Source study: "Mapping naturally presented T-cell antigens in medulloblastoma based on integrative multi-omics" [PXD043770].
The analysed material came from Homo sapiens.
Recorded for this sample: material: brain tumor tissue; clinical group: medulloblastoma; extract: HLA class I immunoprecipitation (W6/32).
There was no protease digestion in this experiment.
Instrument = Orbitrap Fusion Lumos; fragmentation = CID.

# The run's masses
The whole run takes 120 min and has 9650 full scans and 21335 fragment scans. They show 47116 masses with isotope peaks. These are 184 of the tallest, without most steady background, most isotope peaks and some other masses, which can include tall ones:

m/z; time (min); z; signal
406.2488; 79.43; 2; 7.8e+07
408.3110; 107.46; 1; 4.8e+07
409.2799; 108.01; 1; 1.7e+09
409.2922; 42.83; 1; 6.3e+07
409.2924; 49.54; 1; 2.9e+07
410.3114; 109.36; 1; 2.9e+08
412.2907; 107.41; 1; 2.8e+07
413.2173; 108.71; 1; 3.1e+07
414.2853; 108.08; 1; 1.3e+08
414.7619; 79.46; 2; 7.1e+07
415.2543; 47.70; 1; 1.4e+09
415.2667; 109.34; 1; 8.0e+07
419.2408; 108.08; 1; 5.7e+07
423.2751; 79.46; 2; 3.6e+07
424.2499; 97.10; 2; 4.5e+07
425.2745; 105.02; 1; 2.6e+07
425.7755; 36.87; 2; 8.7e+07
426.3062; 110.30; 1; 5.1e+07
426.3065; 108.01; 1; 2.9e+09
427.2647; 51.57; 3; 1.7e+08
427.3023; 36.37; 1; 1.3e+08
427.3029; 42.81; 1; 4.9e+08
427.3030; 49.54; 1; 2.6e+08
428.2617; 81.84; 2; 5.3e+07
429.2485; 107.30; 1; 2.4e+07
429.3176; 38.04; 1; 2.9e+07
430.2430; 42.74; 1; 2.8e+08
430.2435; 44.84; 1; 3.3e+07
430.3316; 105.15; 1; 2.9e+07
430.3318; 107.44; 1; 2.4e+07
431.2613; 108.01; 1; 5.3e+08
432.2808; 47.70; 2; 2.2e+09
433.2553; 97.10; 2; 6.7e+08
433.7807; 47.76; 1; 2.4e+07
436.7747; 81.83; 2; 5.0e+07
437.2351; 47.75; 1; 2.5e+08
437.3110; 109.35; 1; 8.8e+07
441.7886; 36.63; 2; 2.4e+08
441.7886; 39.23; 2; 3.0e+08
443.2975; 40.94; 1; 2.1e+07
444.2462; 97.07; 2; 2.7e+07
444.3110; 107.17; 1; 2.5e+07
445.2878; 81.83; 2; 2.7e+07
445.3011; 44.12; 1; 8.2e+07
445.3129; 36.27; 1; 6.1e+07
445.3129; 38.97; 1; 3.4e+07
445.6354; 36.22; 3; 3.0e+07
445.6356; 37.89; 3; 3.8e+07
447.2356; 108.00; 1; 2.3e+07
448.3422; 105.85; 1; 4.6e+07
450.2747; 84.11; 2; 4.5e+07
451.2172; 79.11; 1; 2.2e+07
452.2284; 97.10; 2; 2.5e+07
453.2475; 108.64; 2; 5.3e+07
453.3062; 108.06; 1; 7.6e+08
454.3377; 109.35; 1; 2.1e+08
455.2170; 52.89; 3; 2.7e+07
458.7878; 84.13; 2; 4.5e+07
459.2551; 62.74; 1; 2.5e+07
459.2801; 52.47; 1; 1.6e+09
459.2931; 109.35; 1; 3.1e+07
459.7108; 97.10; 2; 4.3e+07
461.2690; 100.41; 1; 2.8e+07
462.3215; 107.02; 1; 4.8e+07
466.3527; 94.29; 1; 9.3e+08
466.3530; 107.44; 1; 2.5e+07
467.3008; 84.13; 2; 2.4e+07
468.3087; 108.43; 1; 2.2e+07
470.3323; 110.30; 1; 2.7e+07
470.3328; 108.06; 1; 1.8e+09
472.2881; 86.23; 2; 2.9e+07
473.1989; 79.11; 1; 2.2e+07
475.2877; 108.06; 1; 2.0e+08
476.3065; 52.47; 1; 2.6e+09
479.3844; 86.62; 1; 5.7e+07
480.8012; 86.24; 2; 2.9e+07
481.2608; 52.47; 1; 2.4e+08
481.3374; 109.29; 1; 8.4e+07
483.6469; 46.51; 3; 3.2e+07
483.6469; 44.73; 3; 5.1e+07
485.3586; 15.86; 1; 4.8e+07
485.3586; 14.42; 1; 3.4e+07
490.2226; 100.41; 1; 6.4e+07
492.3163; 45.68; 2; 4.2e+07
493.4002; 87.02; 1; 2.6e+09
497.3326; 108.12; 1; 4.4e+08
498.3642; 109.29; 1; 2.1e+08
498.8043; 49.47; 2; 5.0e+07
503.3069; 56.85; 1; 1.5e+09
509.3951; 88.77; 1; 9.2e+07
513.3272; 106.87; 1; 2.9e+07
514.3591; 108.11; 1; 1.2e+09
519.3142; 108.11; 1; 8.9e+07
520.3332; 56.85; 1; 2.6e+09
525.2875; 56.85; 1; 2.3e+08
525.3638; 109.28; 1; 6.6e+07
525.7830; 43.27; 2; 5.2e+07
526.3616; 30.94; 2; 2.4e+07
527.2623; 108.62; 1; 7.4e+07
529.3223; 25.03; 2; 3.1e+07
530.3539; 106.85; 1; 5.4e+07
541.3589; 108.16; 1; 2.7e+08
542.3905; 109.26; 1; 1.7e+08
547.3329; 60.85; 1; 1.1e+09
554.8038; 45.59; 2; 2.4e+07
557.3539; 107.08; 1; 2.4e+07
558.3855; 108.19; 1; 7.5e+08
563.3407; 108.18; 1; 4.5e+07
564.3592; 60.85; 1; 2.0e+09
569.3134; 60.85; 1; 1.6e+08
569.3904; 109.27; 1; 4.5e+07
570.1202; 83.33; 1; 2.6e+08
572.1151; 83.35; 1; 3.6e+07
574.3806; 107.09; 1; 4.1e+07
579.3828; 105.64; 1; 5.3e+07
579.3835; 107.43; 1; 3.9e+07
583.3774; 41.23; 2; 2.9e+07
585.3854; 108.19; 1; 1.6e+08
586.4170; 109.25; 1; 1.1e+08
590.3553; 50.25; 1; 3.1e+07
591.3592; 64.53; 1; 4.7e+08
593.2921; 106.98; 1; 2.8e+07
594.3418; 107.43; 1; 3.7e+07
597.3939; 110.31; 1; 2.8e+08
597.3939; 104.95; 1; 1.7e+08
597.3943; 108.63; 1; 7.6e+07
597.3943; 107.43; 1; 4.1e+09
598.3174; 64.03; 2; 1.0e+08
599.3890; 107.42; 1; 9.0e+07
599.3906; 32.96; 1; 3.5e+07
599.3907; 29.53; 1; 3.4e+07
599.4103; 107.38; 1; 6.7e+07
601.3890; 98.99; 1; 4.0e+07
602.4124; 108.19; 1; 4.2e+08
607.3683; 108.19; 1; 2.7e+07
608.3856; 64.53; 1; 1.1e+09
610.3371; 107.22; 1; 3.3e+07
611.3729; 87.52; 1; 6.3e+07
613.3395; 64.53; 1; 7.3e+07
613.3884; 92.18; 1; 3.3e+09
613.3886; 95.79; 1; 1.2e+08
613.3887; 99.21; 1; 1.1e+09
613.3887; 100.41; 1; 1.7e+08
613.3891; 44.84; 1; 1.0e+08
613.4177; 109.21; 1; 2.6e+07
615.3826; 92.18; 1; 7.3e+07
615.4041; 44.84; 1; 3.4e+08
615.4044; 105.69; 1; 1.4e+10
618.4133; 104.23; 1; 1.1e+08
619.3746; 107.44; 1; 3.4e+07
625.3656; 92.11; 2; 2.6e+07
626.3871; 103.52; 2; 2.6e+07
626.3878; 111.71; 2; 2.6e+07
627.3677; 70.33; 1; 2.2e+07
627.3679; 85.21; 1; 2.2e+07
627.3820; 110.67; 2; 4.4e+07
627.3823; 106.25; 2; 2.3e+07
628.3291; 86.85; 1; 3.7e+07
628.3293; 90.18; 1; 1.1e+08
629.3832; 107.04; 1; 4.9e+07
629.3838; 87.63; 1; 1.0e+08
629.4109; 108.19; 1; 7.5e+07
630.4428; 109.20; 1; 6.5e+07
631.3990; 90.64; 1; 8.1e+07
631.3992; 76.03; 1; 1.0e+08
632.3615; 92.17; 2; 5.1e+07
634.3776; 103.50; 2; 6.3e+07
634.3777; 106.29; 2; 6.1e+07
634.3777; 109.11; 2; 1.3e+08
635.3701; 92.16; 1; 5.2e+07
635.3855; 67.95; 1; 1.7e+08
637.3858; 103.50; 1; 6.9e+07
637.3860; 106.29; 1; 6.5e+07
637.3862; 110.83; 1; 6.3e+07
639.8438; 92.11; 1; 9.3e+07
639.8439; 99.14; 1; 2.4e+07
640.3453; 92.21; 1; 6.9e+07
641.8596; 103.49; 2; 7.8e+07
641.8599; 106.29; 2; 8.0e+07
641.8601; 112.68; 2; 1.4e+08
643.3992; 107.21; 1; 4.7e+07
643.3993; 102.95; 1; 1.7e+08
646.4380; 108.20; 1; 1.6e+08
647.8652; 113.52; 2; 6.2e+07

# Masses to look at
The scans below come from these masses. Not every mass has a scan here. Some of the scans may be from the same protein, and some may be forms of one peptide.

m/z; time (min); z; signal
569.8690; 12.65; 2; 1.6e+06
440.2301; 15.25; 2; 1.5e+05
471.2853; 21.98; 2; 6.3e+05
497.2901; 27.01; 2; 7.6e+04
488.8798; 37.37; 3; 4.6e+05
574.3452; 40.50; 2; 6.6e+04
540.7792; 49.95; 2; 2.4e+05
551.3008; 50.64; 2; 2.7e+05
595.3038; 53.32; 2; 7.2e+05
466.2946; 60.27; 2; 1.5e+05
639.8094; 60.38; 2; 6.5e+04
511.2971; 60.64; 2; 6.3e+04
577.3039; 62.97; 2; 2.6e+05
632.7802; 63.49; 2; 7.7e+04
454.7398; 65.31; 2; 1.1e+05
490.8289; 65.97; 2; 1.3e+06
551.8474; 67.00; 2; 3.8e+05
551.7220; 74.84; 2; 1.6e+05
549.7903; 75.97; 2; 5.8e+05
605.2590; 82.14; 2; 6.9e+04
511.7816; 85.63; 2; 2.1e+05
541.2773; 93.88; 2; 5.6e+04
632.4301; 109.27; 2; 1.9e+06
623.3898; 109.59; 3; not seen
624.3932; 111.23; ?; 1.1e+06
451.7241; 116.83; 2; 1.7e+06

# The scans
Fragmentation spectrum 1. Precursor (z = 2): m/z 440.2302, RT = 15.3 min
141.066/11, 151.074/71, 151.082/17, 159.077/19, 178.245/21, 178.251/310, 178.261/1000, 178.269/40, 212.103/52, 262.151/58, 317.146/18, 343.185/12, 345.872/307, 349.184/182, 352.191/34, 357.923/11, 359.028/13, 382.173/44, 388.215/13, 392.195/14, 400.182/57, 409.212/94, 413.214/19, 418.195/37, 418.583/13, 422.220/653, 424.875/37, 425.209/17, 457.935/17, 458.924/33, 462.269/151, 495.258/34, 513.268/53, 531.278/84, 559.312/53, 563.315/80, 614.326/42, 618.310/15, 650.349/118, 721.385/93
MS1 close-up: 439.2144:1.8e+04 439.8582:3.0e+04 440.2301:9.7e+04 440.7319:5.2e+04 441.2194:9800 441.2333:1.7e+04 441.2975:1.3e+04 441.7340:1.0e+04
Matched peaks:
mz,ion
141.066,b2-H2O
159.077,b2
212.103,b3-H2O
262.151,y2
317.146,b4
349.184,y3
352.191,y7-H2O++
400.182,b5-H2O
418.195,b5
462.269,y4
513.268,b6-H2O
531.278,b6
563.315,y5
618.310,b7
650.349,y6
721.385,y7
Best match: GTASTLSSR (99%)

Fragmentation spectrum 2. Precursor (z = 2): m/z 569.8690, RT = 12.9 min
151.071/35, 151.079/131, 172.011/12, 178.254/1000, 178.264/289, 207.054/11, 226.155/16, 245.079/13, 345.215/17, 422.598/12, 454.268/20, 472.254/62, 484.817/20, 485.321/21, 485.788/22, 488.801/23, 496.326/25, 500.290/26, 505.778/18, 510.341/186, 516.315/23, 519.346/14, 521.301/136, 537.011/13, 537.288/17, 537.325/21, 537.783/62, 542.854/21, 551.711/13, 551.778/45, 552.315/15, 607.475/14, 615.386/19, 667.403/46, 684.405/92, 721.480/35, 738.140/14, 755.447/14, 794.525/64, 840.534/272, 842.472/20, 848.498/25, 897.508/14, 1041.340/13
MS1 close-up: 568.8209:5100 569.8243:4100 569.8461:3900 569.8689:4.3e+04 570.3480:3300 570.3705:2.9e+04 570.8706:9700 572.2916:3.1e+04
Matched peaks:
mz,ion
345.215,y3
484.817,y9++
485.321,y9++ isotope
510.341,b10++
615.386,y6
794.525,b8
840.534,y8
Best match: AVKPKAAKPKT (98%)

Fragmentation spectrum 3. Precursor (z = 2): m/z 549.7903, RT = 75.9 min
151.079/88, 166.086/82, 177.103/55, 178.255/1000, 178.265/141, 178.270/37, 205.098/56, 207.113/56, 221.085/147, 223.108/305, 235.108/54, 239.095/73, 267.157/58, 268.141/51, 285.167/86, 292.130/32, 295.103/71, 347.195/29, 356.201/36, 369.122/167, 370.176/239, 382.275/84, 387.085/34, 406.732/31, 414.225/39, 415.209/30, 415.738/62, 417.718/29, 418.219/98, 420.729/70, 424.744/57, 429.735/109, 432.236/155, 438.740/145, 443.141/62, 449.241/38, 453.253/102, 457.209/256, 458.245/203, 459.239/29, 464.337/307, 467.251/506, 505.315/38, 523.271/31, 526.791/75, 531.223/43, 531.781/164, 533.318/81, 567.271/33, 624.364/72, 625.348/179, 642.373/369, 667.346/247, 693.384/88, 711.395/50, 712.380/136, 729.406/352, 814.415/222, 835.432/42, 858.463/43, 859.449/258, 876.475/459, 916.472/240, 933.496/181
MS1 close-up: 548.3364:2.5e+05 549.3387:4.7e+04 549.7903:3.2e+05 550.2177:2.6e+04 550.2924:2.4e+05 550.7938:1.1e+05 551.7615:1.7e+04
Matched peaks:
mz,ion
166.086,y1
205.098,y2-H2O
207.113,internal-SF-CO
223.108,y2
235.108,internal-SF
267.157,b2-H2O
268.141,b2-NH3
285.167,b2
292.130,internal-SFG
356.201,b6-H2O++
370.176,y3
414.225,b3-H2O
415.209,b3-NH3
429.735,b7-H2O++
432.236,b3
438.740,b7++
457.209,y4
458.245,b8-H2O++
467.251,b8++
624.364,b5-H2O
625.348,b5-NH3
642.373,b5
667.346,y6
711.395,b6-H2O
712.380,b6-NH3
729.406,b6
814.415,y7
858.463,b7-H2O
859.449,b7-NH3
876.475,b7
916.472,b8-NH3
933.496,b8
Best match: QRFPLSFGF (99%)

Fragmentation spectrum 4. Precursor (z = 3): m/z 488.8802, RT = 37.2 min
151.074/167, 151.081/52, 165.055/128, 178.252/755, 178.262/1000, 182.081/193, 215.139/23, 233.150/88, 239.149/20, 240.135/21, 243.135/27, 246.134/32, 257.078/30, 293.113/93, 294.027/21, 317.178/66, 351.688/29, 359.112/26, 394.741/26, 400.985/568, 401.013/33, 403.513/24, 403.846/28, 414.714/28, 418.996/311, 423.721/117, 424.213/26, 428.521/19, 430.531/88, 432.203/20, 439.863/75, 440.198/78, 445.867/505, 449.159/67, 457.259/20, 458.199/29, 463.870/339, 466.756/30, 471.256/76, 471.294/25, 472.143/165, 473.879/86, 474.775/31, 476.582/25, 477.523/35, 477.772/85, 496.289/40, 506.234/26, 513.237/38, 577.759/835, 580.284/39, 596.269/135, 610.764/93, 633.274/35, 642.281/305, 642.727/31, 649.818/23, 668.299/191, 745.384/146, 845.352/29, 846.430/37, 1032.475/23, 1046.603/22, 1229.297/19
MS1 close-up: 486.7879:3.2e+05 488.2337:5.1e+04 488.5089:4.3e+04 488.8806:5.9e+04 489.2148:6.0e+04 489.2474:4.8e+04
Matched peaks: no assignments
Best match: unidentified

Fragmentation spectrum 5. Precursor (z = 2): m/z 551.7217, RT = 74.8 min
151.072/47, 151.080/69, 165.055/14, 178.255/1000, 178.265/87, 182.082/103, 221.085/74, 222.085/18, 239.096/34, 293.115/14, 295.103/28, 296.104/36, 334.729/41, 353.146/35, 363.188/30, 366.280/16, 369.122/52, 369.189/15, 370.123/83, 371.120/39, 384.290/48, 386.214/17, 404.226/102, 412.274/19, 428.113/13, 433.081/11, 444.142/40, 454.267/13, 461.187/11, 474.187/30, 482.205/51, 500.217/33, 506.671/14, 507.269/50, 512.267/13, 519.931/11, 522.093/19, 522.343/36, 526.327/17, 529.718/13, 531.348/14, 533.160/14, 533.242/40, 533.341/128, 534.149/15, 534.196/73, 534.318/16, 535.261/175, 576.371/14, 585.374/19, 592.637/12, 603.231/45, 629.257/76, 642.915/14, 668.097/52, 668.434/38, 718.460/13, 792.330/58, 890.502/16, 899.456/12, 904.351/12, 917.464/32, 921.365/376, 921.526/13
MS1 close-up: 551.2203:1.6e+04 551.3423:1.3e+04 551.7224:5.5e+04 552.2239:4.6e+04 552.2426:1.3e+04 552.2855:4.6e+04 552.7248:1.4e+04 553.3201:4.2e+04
Matched peaks:
mz,ion
182.082,y1
293.115,y2-H2O
353.146,b4
474.187,y3
482.205,b5-H2O
500.217,b5
603.231,y4
629.257,b6
792.330,b7
904.351,b8-NH3
921.365,b8
Best match: [-17.0265]-QPGSFEYEY (99%)

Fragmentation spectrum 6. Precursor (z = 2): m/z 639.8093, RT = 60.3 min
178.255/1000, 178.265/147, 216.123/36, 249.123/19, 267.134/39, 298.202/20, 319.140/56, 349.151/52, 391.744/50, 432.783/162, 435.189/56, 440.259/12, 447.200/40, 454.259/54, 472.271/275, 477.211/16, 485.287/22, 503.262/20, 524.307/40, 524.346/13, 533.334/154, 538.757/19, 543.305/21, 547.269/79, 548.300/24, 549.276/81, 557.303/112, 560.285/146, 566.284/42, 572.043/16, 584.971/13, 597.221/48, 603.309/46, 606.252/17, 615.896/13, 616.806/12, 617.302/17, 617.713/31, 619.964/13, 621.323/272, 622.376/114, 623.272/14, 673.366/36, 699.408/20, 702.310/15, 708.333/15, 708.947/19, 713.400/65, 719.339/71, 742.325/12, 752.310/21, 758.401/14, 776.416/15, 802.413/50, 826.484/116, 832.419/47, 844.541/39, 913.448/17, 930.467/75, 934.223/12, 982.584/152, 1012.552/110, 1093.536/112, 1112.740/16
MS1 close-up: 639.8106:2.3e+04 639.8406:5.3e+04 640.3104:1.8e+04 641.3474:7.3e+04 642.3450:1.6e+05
Matched peaks:
mz,ion
319.140,y2
349.151,b3
447.200,y3
477.211,b4
538.757,y8-NH3++
547.269,y8++
549.276,b9++
560.285,y4
606.252,b5
673.366,y5
702.310,b6-NH3
719.339,b6
802.413,y6
832.419,b7
913.448,y7-NH3
930.467,y7
1093.536,y8
Best match: NAYQELLQHY (99%)

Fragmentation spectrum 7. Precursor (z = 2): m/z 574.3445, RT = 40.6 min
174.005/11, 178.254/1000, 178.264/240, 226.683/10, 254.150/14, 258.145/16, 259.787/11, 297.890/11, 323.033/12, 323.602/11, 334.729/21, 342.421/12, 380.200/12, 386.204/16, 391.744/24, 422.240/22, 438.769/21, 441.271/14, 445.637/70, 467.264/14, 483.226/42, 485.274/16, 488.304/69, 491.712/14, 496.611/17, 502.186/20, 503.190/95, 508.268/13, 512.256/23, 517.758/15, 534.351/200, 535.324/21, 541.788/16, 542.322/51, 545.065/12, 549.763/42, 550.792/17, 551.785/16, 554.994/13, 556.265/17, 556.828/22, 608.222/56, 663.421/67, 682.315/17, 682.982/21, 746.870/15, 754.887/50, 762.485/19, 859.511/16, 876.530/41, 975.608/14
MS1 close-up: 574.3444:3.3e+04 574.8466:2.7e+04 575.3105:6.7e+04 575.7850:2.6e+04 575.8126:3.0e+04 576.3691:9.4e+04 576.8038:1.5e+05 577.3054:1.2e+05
Matched peaks:
mz,ion
254.150,b3-H2O
258.145,y2-NH3
386.204,b4
422.240,y3
438.769,y7++
467.264,b5-H2O
485.274,b5
488.304,y8++
535.324,y4
663.421,y5
762.485,y6
859.511,y7-NH3
876.530,y7
975.608,y8
Best match: ATVNVKIFQK (90%)

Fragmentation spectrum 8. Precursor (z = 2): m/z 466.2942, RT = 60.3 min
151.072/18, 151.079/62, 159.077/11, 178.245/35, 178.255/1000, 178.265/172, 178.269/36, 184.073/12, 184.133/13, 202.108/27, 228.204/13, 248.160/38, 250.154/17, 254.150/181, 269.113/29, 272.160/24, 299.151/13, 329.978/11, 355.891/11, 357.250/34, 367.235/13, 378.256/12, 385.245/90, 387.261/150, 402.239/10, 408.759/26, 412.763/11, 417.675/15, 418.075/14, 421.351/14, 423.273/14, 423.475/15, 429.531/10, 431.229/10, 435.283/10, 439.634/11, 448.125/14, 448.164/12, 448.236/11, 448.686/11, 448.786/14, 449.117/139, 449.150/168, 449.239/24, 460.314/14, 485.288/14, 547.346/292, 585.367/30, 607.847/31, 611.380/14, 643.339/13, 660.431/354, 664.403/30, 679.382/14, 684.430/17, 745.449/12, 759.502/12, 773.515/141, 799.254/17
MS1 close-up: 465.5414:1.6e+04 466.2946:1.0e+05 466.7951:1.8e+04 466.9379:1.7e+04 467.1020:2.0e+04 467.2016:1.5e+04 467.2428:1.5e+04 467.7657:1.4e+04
Matched peaks:
mz,ion
159.077,b2
248.160,y2
254.150,b3-H2O
272.160,b3
357.250,a4
367.235,b4-H2O
378.256,y7-H2O++
385.245,b4
387.261,y7++
460.314,y4
547.346,y5
585.367,b6
660.431,y6
684.430,b7
773.515,y7
Best match: ASILSLVTK (99%)

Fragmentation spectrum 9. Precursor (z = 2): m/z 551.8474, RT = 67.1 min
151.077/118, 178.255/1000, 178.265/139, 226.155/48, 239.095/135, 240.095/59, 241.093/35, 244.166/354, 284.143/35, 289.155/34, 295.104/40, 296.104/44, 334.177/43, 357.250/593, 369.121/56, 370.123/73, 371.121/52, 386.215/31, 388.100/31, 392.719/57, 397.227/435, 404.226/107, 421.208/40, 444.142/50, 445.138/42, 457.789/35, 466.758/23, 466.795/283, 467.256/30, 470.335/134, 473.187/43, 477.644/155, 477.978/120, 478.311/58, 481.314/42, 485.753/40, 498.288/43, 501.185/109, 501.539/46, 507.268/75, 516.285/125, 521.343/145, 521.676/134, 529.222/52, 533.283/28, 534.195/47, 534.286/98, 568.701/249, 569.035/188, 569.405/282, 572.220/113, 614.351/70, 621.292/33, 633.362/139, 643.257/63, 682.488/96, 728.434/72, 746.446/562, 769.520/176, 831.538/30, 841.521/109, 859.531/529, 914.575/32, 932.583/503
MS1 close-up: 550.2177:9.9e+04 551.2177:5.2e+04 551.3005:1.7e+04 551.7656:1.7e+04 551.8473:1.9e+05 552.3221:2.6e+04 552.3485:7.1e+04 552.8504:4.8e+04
Matched peaks:
mz,ion
226.155,y2-H2O
244.166,y2
334.177,b3
357.250,y3
421.208,b4
457.789,y8-H2O++
466.795,y8++
470.335,y4
516.285,b5-H2O
569.405,y5
633.362,b6
682.488,y6
728.434,b7-H2O
746.446,b7
769.520,y7
831.538,a8
841.521,b8-H2O
859.531,b8
914.575,y8-H2O
932.583,y8
Best match: AVYSLVLIPK (99%)

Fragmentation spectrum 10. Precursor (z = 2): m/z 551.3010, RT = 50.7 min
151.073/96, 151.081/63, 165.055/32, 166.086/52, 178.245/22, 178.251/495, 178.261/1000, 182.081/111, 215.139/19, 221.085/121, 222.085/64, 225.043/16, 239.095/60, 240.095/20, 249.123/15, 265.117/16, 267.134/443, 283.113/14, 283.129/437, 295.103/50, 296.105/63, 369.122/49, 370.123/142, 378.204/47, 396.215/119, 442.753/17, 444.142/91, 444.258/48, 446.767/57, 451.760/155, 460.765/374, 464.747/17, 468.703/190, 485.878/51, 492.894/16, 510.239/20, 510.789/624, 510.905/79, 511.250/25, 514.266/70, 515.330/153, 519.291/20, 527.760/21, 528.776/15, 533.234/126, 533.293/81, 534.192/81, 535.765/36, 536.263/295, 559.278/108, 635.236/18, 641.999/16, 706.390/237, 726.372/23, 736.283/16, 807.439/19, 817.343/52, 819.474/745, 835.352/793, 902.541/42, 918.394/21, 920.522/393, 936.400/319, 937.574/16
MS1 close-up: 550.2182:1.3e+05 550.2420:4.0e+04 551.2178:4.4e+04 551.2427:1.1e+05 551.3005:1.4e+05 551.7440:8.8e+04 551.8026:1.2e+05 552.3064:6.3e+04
Matched peaks:
mz,ion
182.081,y1
265.117,y2-H2O
283.129,y2
378.204,y3-H2O
396.215,y3
444.258,b4
451.760,b8-H2O++
460.765,b8++
559.278,y4
706.390,b6
819.474,b7
920.522,b8
Best match: SRTVVYITY (99%)

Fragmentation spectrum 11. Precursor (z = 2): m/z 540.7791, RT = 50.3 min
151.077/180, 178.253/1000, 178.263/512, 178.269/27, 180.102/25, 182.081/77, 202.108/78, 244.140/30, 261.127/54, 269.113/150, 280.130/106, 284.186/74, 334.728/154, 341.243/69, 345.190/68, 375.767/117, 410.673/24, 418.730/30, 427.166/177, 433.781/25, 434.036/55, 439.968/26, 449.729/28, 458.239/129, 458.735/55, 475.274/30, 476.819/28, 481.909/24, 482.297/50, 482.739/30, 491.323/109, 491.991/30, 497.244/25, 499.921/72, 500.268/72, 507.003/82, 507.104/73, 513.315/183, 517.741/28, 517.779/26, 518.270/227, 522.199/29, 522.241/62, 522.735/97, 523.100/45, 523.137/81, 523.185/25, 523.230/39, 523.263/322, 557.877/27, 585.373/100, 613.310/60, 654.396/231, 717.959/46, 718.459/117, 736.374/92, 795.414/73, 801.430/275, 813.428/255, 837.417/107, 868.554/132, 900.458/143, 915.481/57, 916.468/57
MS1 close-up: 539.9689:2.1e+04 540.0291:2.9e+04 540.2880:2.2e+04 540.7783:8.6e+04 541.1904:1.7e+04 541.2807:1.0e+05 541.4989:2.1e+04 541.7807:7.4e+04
Matched peaks:
mz,ion
244.140,b2
280.130,y2
345.190,b3
427.166,y3
449.729,b8-NH3++
458.239,b8++
522.241,y4-H2O
523.230,y4-NH3
654.396,b6
736.374,y6
801.430,b7
837.417,y7
915.481,b8
Best match: SRTPVLM[+15.9949]NF (99%)

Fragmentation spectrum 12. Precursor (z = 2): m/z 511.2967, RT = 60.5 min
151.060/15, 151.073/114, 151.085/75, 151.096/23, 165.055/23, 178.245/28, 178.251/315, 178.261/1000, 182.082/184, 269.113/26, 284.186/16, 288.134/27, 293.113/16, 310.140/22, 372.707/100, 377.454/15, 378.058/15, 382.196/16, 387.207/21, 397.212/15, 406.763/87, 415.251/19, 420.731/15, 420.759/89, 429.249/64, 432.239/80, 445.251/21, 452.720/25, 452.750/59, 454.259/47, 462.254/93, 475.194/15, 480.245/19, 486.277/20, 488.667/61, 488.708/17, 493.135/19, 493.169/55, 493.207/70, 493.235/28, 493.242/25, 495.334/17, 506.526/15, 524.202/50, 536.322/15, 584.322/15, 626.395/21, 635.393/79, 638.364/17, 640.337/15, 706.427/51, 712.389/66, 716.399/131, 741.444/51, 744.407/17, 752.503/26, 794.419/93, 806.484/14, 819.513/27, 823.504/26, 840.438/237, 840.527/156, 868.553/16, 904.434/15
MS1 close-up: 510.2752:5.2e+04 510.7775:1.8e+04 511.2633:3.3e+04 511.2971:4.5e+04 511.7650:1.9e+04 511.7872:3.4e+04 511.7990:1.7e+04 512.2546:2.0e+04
Matched peaks:
mz,ion
182.082,y1
387.207,b4
420.759,b8++
486.277,b5
536.322,y4
635.393,y5
706.427,y6
741.444,b7
819.513,y7
840.527,b8
Best match: MALAVRVVY (99%)

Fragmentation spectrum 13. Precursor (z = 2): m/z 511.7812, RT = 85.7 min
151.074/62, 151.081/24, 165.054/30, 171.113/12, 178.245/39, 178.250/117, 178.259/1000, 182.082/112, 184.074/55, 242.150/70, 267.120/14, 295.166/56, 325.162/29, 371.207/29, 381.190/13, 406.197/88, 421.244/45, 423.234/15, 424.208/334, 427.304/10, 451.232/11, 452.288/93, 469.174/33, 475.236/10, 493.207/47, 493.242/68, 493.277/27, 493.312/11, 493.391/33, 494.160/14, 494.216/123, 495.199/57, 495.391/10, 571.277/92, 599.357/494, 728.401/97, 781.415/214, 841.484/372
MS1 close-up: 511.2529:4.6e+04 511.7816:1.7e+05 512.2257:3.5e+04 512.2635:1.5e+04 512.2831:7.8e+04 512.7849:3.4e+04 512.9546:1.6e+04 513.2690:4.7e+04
Matched peaks:
mz,ion
171.113,b2
182.082,y1
242.150,b3
295.166,y2
406.197,y3-H2O
424.208,y3
452.288,b5
571.277,y4
599.357,b6
728.401,b7
781.415,y6
841.484,b8
Best match: VAAPLFELY (99%)

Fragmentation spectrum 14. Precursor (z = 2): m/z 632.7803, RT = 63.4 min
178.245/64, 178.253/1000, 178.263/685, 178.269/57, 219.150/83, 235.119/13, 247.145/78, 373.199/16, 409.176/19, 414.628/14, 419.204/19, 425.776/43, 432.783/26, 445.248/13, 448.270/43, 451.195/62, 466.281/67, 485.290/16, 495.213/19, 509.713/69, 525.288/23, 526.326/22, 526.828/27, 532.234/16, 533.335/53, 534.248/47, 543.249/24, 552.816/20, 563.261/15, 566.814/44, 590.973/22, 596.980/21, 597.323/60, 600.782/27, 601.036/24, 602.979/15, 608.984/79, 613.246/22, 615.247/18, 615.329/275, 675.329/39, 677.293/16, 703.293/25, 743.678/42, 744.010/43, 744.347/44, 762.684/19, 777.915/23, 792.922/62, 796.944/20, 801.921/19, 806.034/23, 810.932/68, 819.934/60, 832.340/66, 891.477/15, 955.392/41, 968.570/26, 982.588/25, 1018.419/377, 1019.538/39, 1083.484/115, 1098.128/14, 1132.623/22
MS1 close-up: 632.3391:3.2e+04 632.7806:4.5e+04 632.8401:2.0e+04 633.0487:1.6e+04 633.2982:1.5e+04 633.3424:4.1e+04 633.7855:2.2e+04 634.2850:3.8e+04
Matched peaks:
mz,ion
219.150,a2
247.145,b2
509.713,y7++
677.293,b5
703.293,y5
832.340,y6
955.392,b7
1018.419,y7
1083.484,b8
Best match: FVWEDYDKY (99%)

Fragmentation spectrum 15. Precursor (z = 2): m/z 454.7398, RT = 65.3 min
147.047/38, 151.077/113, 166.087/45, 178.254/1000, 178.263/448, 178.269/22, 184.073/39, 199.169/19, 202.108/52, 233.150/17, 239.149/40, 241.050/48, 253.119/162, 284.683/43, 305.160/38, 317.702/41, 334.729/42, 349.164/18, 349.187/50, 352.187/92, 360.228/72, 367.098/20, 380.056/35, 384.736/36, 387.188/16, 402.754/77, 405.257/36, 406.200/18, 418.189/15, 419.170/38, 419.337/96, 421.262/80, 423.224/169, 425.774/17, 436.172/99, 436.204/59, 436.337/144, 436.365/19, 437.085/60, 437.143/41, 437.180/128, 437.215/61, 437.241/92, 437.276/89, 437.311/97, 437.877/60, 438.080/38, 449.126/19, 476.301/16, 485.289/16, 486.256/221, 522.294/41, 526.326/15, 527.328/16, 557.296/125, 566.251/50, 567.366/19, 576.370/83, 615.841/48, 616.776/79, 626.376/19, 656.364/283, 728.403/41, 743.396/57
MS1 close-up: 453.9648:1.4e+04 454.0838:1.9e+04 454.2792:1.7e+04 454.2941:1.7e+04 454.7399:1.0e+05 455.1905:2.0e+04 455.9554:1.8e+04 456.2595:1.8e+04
Matched peaks:
mz,ion
166.087,y1
253.119,y2
352.187,y3
387.188,b4
423.224,y4
486.256,b5
522.294,y5
557.296,b6
656.364,b7
743.396,b8
Best match: SAVEVAVSF (90%)

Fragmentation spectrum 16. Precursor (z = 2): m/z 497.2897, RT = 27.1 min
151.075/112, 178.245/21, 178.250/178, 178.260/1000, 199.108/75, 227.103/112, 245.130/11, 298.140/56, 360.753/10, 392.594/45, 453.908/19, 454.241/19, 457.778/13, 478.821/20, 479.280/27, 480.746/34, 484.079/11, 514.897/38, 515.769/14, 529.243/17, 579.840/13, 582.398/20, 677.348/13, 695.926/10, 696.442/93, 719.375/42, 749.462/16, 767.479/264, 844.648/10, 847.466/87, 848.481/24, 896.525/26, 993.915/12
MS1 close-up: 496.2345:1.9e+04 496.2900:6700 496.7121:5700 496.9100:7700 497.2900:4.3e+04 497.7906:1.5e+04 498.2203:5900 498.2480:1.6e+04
Matched peaks:
mz,ion
199.108,a2
227.103,b2
298.140,b3
582.398,y5
696.442,y7
719.375,b8
767.479,y8
847.466,b9
896.525,y9
Best match: PEAGGPPIKK (99%)

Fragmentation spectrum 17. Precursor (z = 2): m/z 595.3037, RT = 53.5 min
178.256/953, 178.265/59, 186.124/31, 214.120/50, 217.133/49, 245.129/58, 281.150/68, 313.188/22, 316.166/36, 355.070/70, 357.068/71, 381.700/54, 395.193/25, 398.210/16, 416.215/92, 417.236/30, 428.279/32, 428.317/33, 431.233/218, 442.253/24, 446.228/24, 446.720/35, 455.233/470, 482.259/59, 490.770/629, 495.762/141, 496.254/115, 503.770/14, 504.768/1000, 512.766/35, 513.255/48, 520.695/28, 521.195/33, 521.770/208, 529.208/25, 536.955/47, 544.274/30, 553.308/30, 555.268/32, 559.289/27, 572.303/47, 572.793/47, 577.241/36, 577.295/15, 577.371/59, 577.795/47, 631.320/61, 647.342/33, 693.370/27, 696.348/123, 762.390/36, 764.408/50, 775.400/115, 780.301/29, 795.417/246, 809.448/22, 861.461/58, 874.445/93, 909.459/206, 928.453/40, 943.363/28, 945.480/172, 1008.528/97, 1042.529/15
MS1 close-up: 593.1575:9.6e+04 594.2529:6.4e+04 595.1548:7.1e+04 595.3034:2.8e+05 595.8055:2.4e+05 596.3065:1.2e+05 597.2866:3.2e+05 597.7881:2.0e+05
Matched peaks:
mz,ion
186.124,internal-VN-CO
214.120,internal-VN
217.133,a2
245.129,b2
281.150,y2
313.188,internal-VNV
316.166,b3
395.193,y3
398.210,b8++
446.228,b9-H2O++
446.720,b9-NH3++
455.233,b9++
495.762,b10-H2O++
496.254,b10-NH3++
504.768,b10++
512.766,y10-H2O++
513.255,y10-NH3++
521.770,y10++
559.289,b6
631.320,y5
696.348,b7
795.417,b8
874.445,y8
909.459,b9
928.453,y9-NH3
945.480,y9
1008.528,b10
1042.529,y10
Best match: FPAGSVHVNVY (99%)

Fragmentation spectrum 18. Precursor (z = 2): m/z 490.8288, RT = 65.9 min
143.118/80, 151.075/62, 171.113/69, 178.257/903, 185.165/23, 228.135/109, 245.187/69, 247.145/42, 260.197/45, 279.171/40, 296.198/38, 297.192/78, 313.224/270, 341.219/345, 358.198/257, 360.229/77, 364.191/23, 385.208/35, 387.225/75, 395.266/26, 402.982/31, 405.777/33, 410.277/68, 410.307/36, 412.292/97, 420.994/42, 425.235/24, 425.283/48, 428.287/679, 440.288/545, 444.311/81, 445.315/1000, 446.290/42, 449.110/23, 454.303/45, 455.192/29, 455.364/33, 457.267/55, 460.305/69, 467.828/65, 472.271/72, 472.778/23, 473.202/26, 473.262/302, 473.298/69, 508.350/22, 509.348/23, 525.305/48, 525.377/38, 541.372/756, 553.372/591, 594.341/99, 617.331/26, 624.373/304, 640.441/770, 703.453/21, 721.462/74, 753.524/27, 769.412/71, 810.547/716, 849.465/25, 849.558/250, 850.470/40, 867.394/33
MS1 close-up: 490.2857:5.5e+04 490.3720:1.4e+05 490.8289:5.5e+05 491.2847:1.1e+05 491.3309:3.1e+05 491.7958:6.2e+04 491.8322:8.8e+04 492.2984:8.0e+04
Matched peaks:
mz,ion
143.118,a2
171.113,b2
228.135,b3
260.197,y2
297.192,internal-PAK
313.224,y3-H2O
341.219,b4
405.777,y8++
410.277,y4-H2O
412.292,a5
425.283,b9++
428.287,y4
440.288,b5
525.377,a6
541.372,y5
553.372,b6
640.441,y6
703.453,b8-H2O
721.462,b8
753.524,y7
810.547,y8
849.558,b9
Best match: AVGLVLPAKL (99%)

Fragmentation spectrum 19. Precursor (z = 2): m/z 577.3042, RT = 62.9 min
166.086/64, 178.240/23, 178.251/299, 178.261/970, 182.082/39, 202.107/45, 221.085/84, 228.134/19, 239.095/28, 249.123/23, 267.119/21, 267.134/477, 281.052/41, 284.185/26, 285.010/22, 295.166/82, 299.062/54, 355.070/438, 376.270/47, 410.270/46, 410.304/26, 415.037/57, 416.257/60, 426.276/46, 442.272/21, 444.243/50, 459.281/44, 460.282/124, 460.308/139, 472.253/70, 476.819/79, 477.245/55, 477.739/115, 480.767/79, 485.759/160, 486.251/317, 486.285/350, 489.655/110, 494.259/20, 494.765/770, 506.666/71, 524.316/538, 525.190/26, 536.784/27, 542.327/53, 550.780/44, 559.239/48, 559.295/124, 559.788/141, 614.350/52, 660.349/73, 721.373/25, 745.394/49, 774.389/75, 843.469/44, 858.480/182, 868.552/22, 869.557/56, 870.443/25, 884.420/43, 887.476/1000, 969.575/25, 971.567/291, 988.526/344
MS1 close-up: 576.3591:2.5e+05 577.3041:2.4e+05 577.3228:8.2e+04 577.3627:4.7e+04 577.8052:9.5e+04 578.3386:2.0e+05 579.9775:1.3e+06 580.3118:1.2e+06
Matched peaks:
mz,ion
166.086,y1
249.123,y2-H2O
267.134,y2
444.243,b7++
485.759,b8-H2O++
486.251,b8-NH3++
494.259,y4
494.765,b8++
660.349,b5
774.389,b6
870.443,b7-NH3
884.420,y7
887.476,b7
988.526,b8
Best match: LRFNENITF (99%)

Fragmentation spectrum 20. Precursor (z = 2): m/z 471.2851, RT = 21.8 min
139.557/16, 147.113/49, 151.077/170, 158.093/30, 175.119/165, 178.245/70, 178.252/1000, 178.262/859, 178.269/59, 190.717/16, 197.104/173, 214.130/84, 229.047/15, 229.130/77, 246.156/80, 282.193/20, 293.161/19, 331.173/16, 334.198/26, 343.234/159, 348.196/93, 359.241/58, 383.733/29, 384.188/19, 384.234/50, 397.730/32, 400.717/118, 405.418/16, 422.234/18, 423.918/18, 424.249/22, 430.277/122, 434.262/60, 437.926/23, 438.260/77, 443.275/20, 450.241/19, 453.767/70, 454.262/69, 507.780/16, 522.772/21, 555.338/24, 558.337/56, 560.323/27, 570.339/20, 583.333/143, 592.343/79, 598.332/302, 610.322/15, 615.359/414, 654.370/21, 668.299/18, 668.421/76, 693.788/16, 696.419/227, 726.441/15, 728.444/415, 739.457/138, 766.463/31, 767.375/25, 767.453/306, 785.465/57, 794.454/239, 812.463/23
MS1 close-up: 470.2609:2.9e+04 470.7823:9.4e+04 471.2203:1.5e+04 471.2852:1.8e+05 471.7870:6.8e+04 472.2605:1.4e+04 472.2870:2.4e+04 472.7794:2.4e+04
Matched peaks:
mz,ion
158.093,y1-NH3
175.119,y1
197.104,b2-NH3
214.130,b2
229.130,y2-NH3
246.156,y2
359.241,y3
384.234,b4
430.277,y4
434.262,y8-NH3++
555.338,a6
558.337,y5
583.333,b6
598.332,y6-NH3
615.359,y6
668.421,a7
696.419,b7
728.444,y7
739.457,a8
767.453,b8
Best match: GRIGQAIAR (99%)

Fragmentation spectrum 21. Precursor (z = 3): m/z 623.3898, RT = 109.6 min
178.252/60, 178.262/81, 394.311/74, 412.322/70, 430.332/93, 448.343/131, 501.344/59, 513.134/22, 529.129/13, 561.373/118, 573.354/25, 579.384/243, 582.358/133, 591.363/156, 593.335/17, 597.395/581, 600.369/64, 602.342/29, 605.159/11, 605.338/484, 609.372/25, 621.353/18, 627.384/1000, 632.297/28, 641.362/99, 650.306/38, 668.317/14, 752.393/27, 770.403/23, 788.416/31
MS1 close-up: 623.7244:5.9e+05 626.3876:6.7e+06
Matched peaks: no assignments
Best match: no reliable match

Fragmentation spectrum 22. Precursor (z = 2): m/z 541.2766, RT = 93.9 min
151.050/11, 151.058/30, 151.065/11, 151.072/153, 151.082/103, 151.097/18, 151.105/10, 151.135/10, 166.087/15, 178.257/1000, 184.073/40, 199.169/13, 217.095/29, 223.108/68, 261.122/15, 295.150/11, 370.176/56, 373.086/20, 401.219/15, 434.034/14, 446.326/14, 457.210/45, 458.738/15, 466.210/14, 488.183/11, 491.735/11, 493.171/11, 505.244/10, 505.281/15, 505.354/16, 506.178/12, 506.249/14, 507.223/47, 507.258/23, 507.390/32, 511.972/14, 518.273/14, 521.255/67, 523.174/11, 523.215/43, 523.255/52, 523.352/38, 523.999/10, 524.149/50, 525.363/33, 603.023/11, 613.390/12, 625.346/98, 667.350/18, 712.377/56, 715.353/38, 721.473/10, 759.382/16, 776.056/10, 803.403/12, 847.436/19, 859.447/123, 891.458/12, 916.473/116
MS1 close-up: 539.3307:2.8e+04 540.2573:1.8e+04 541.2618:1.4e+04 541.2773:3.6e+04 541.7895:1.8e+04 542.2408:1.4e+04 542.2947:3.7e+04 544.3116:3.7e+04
Compared with scan 3, this peptide measures about 17.03 Da lighter. Recurring here: that scan's y1, y2, y3, y4 and y6. Moved by the same mass, divided by the ion's charge: scan 3's b5 to 625.346, b6 to 712.377, b7 to 859.447, b8 to 916.473, b8++ to 458.738.
Matched peaks:
mz,ion
166.087,y1
223.108,y2
370.176,y3
457.210,y4
458.738,b8++
625.346,b5
667.350,y6
712.377,b6
859.447,b7
916.473,b8
Best match: [-17.0265]-QRFPLSFGF (99%)

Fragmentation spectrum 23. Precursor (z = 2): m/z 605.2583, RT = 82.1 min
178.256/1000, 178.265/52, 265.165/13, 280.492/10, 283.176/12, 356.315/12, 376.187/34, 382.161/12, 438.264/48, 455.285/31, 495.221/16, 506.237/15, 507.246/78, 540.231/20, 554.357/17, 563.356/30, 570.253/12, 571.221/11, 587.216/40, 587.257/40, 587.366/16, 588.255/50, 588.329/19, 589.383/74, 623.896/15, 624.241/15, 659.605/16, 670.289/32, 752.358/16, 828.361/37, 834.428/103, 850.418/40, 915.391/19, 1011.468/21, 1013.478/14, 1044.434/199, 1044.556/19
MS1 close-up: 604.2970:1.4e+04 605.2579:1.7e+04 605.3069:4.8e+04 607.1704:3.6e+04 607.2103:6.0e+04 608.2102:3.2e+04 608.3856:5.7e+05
Matched peaks:
mz,ion
382.161,y3
540.231,y5
670.289,b5
828.361,b7
915.391,b8
1044.434,b9
Best match: FPFDYSASEF (90%)

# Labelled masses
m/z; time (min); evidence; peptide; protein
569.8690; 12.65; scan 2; AVKPKAAKPKT; H1-4
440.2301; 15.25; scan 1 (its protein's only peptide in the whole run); GTASTLSSR; TIE1 (rests on one peptide)
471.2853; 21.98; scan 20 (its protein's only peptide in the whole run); GRIGQAIAR; GRHPR (rests on one peptide)
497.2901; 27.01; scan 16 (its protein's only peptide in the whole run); PEAGGPPIKK; BACC1 (rests on one peptide)
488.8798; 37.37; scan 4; not assigned; -
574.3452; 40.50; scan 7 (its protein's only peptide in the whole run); ATVNVKIFQK; NCAM1 (rests on one peptide)
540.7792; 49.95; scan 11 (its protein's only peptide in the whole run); SRTPVLM[+15.9949]NF; GHITM (rests on one peptide)
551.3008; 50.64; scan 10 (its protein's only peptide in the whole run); SRTVVYITY; GAPVD1 (rests on one peptide)
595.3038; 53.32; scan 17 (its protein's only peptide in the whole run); FPAGSVHVNVY; BANK1 (rests on one peptide)
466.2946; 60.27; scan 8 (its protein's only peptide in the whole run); ASILSLVTK; ILF2 (rests on one peptide)
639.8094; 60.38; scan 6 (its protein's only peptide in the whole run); NAYQELLQHY; G2E3 (rests on one peptide)
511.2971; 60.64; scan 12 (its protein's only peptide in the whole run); MALAVRVVY; SELENOW (rests on one peptide)
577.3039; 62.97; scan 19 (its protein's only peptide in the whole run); LRFNENITF; KIAA0513 (rests on one peptide)
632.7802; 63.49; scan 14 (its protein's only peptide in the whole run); FVWEDYDKY; ANO10 (rests on one peptide)
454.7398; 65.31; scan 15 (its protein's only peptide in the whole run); SAVEVAVSF; JAG2 (rests on one peptide)
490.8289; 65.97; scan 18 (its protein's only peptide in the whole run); AVGLVLPAKL; DHRS3 (rests on one peptide)
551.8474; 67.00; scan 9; AVYSLVLIPK; SCD5
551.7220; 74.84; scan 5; [-17.0265]-QPGSFEYEY; NONO
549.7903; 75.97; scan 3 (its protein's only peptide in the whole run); QRFPLSFGF; EDEM1 (rests on one peptide)
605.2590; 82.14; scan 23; FPFDYSASEF; SCD5
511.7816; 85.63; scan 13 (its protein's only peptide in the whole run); VAAPLFELY; NUDT21 (rests on one peptide)
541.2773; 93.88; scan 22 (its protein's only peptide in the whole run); [-17.0265]-QRFPLSFGF; EDEM1 (rests on one peptide)
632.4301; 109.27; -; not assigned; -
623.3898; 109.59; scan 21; not assigned; -
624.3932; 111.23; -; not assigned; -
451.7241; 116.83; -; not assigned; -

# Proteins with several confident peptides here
- Scans 9 and 23: 2 peptides of Stearoyl-CoA desaturase 5 (SCD5, Q86SK9). These scans cover residues 60-69 and 278-287 of its 330 residues.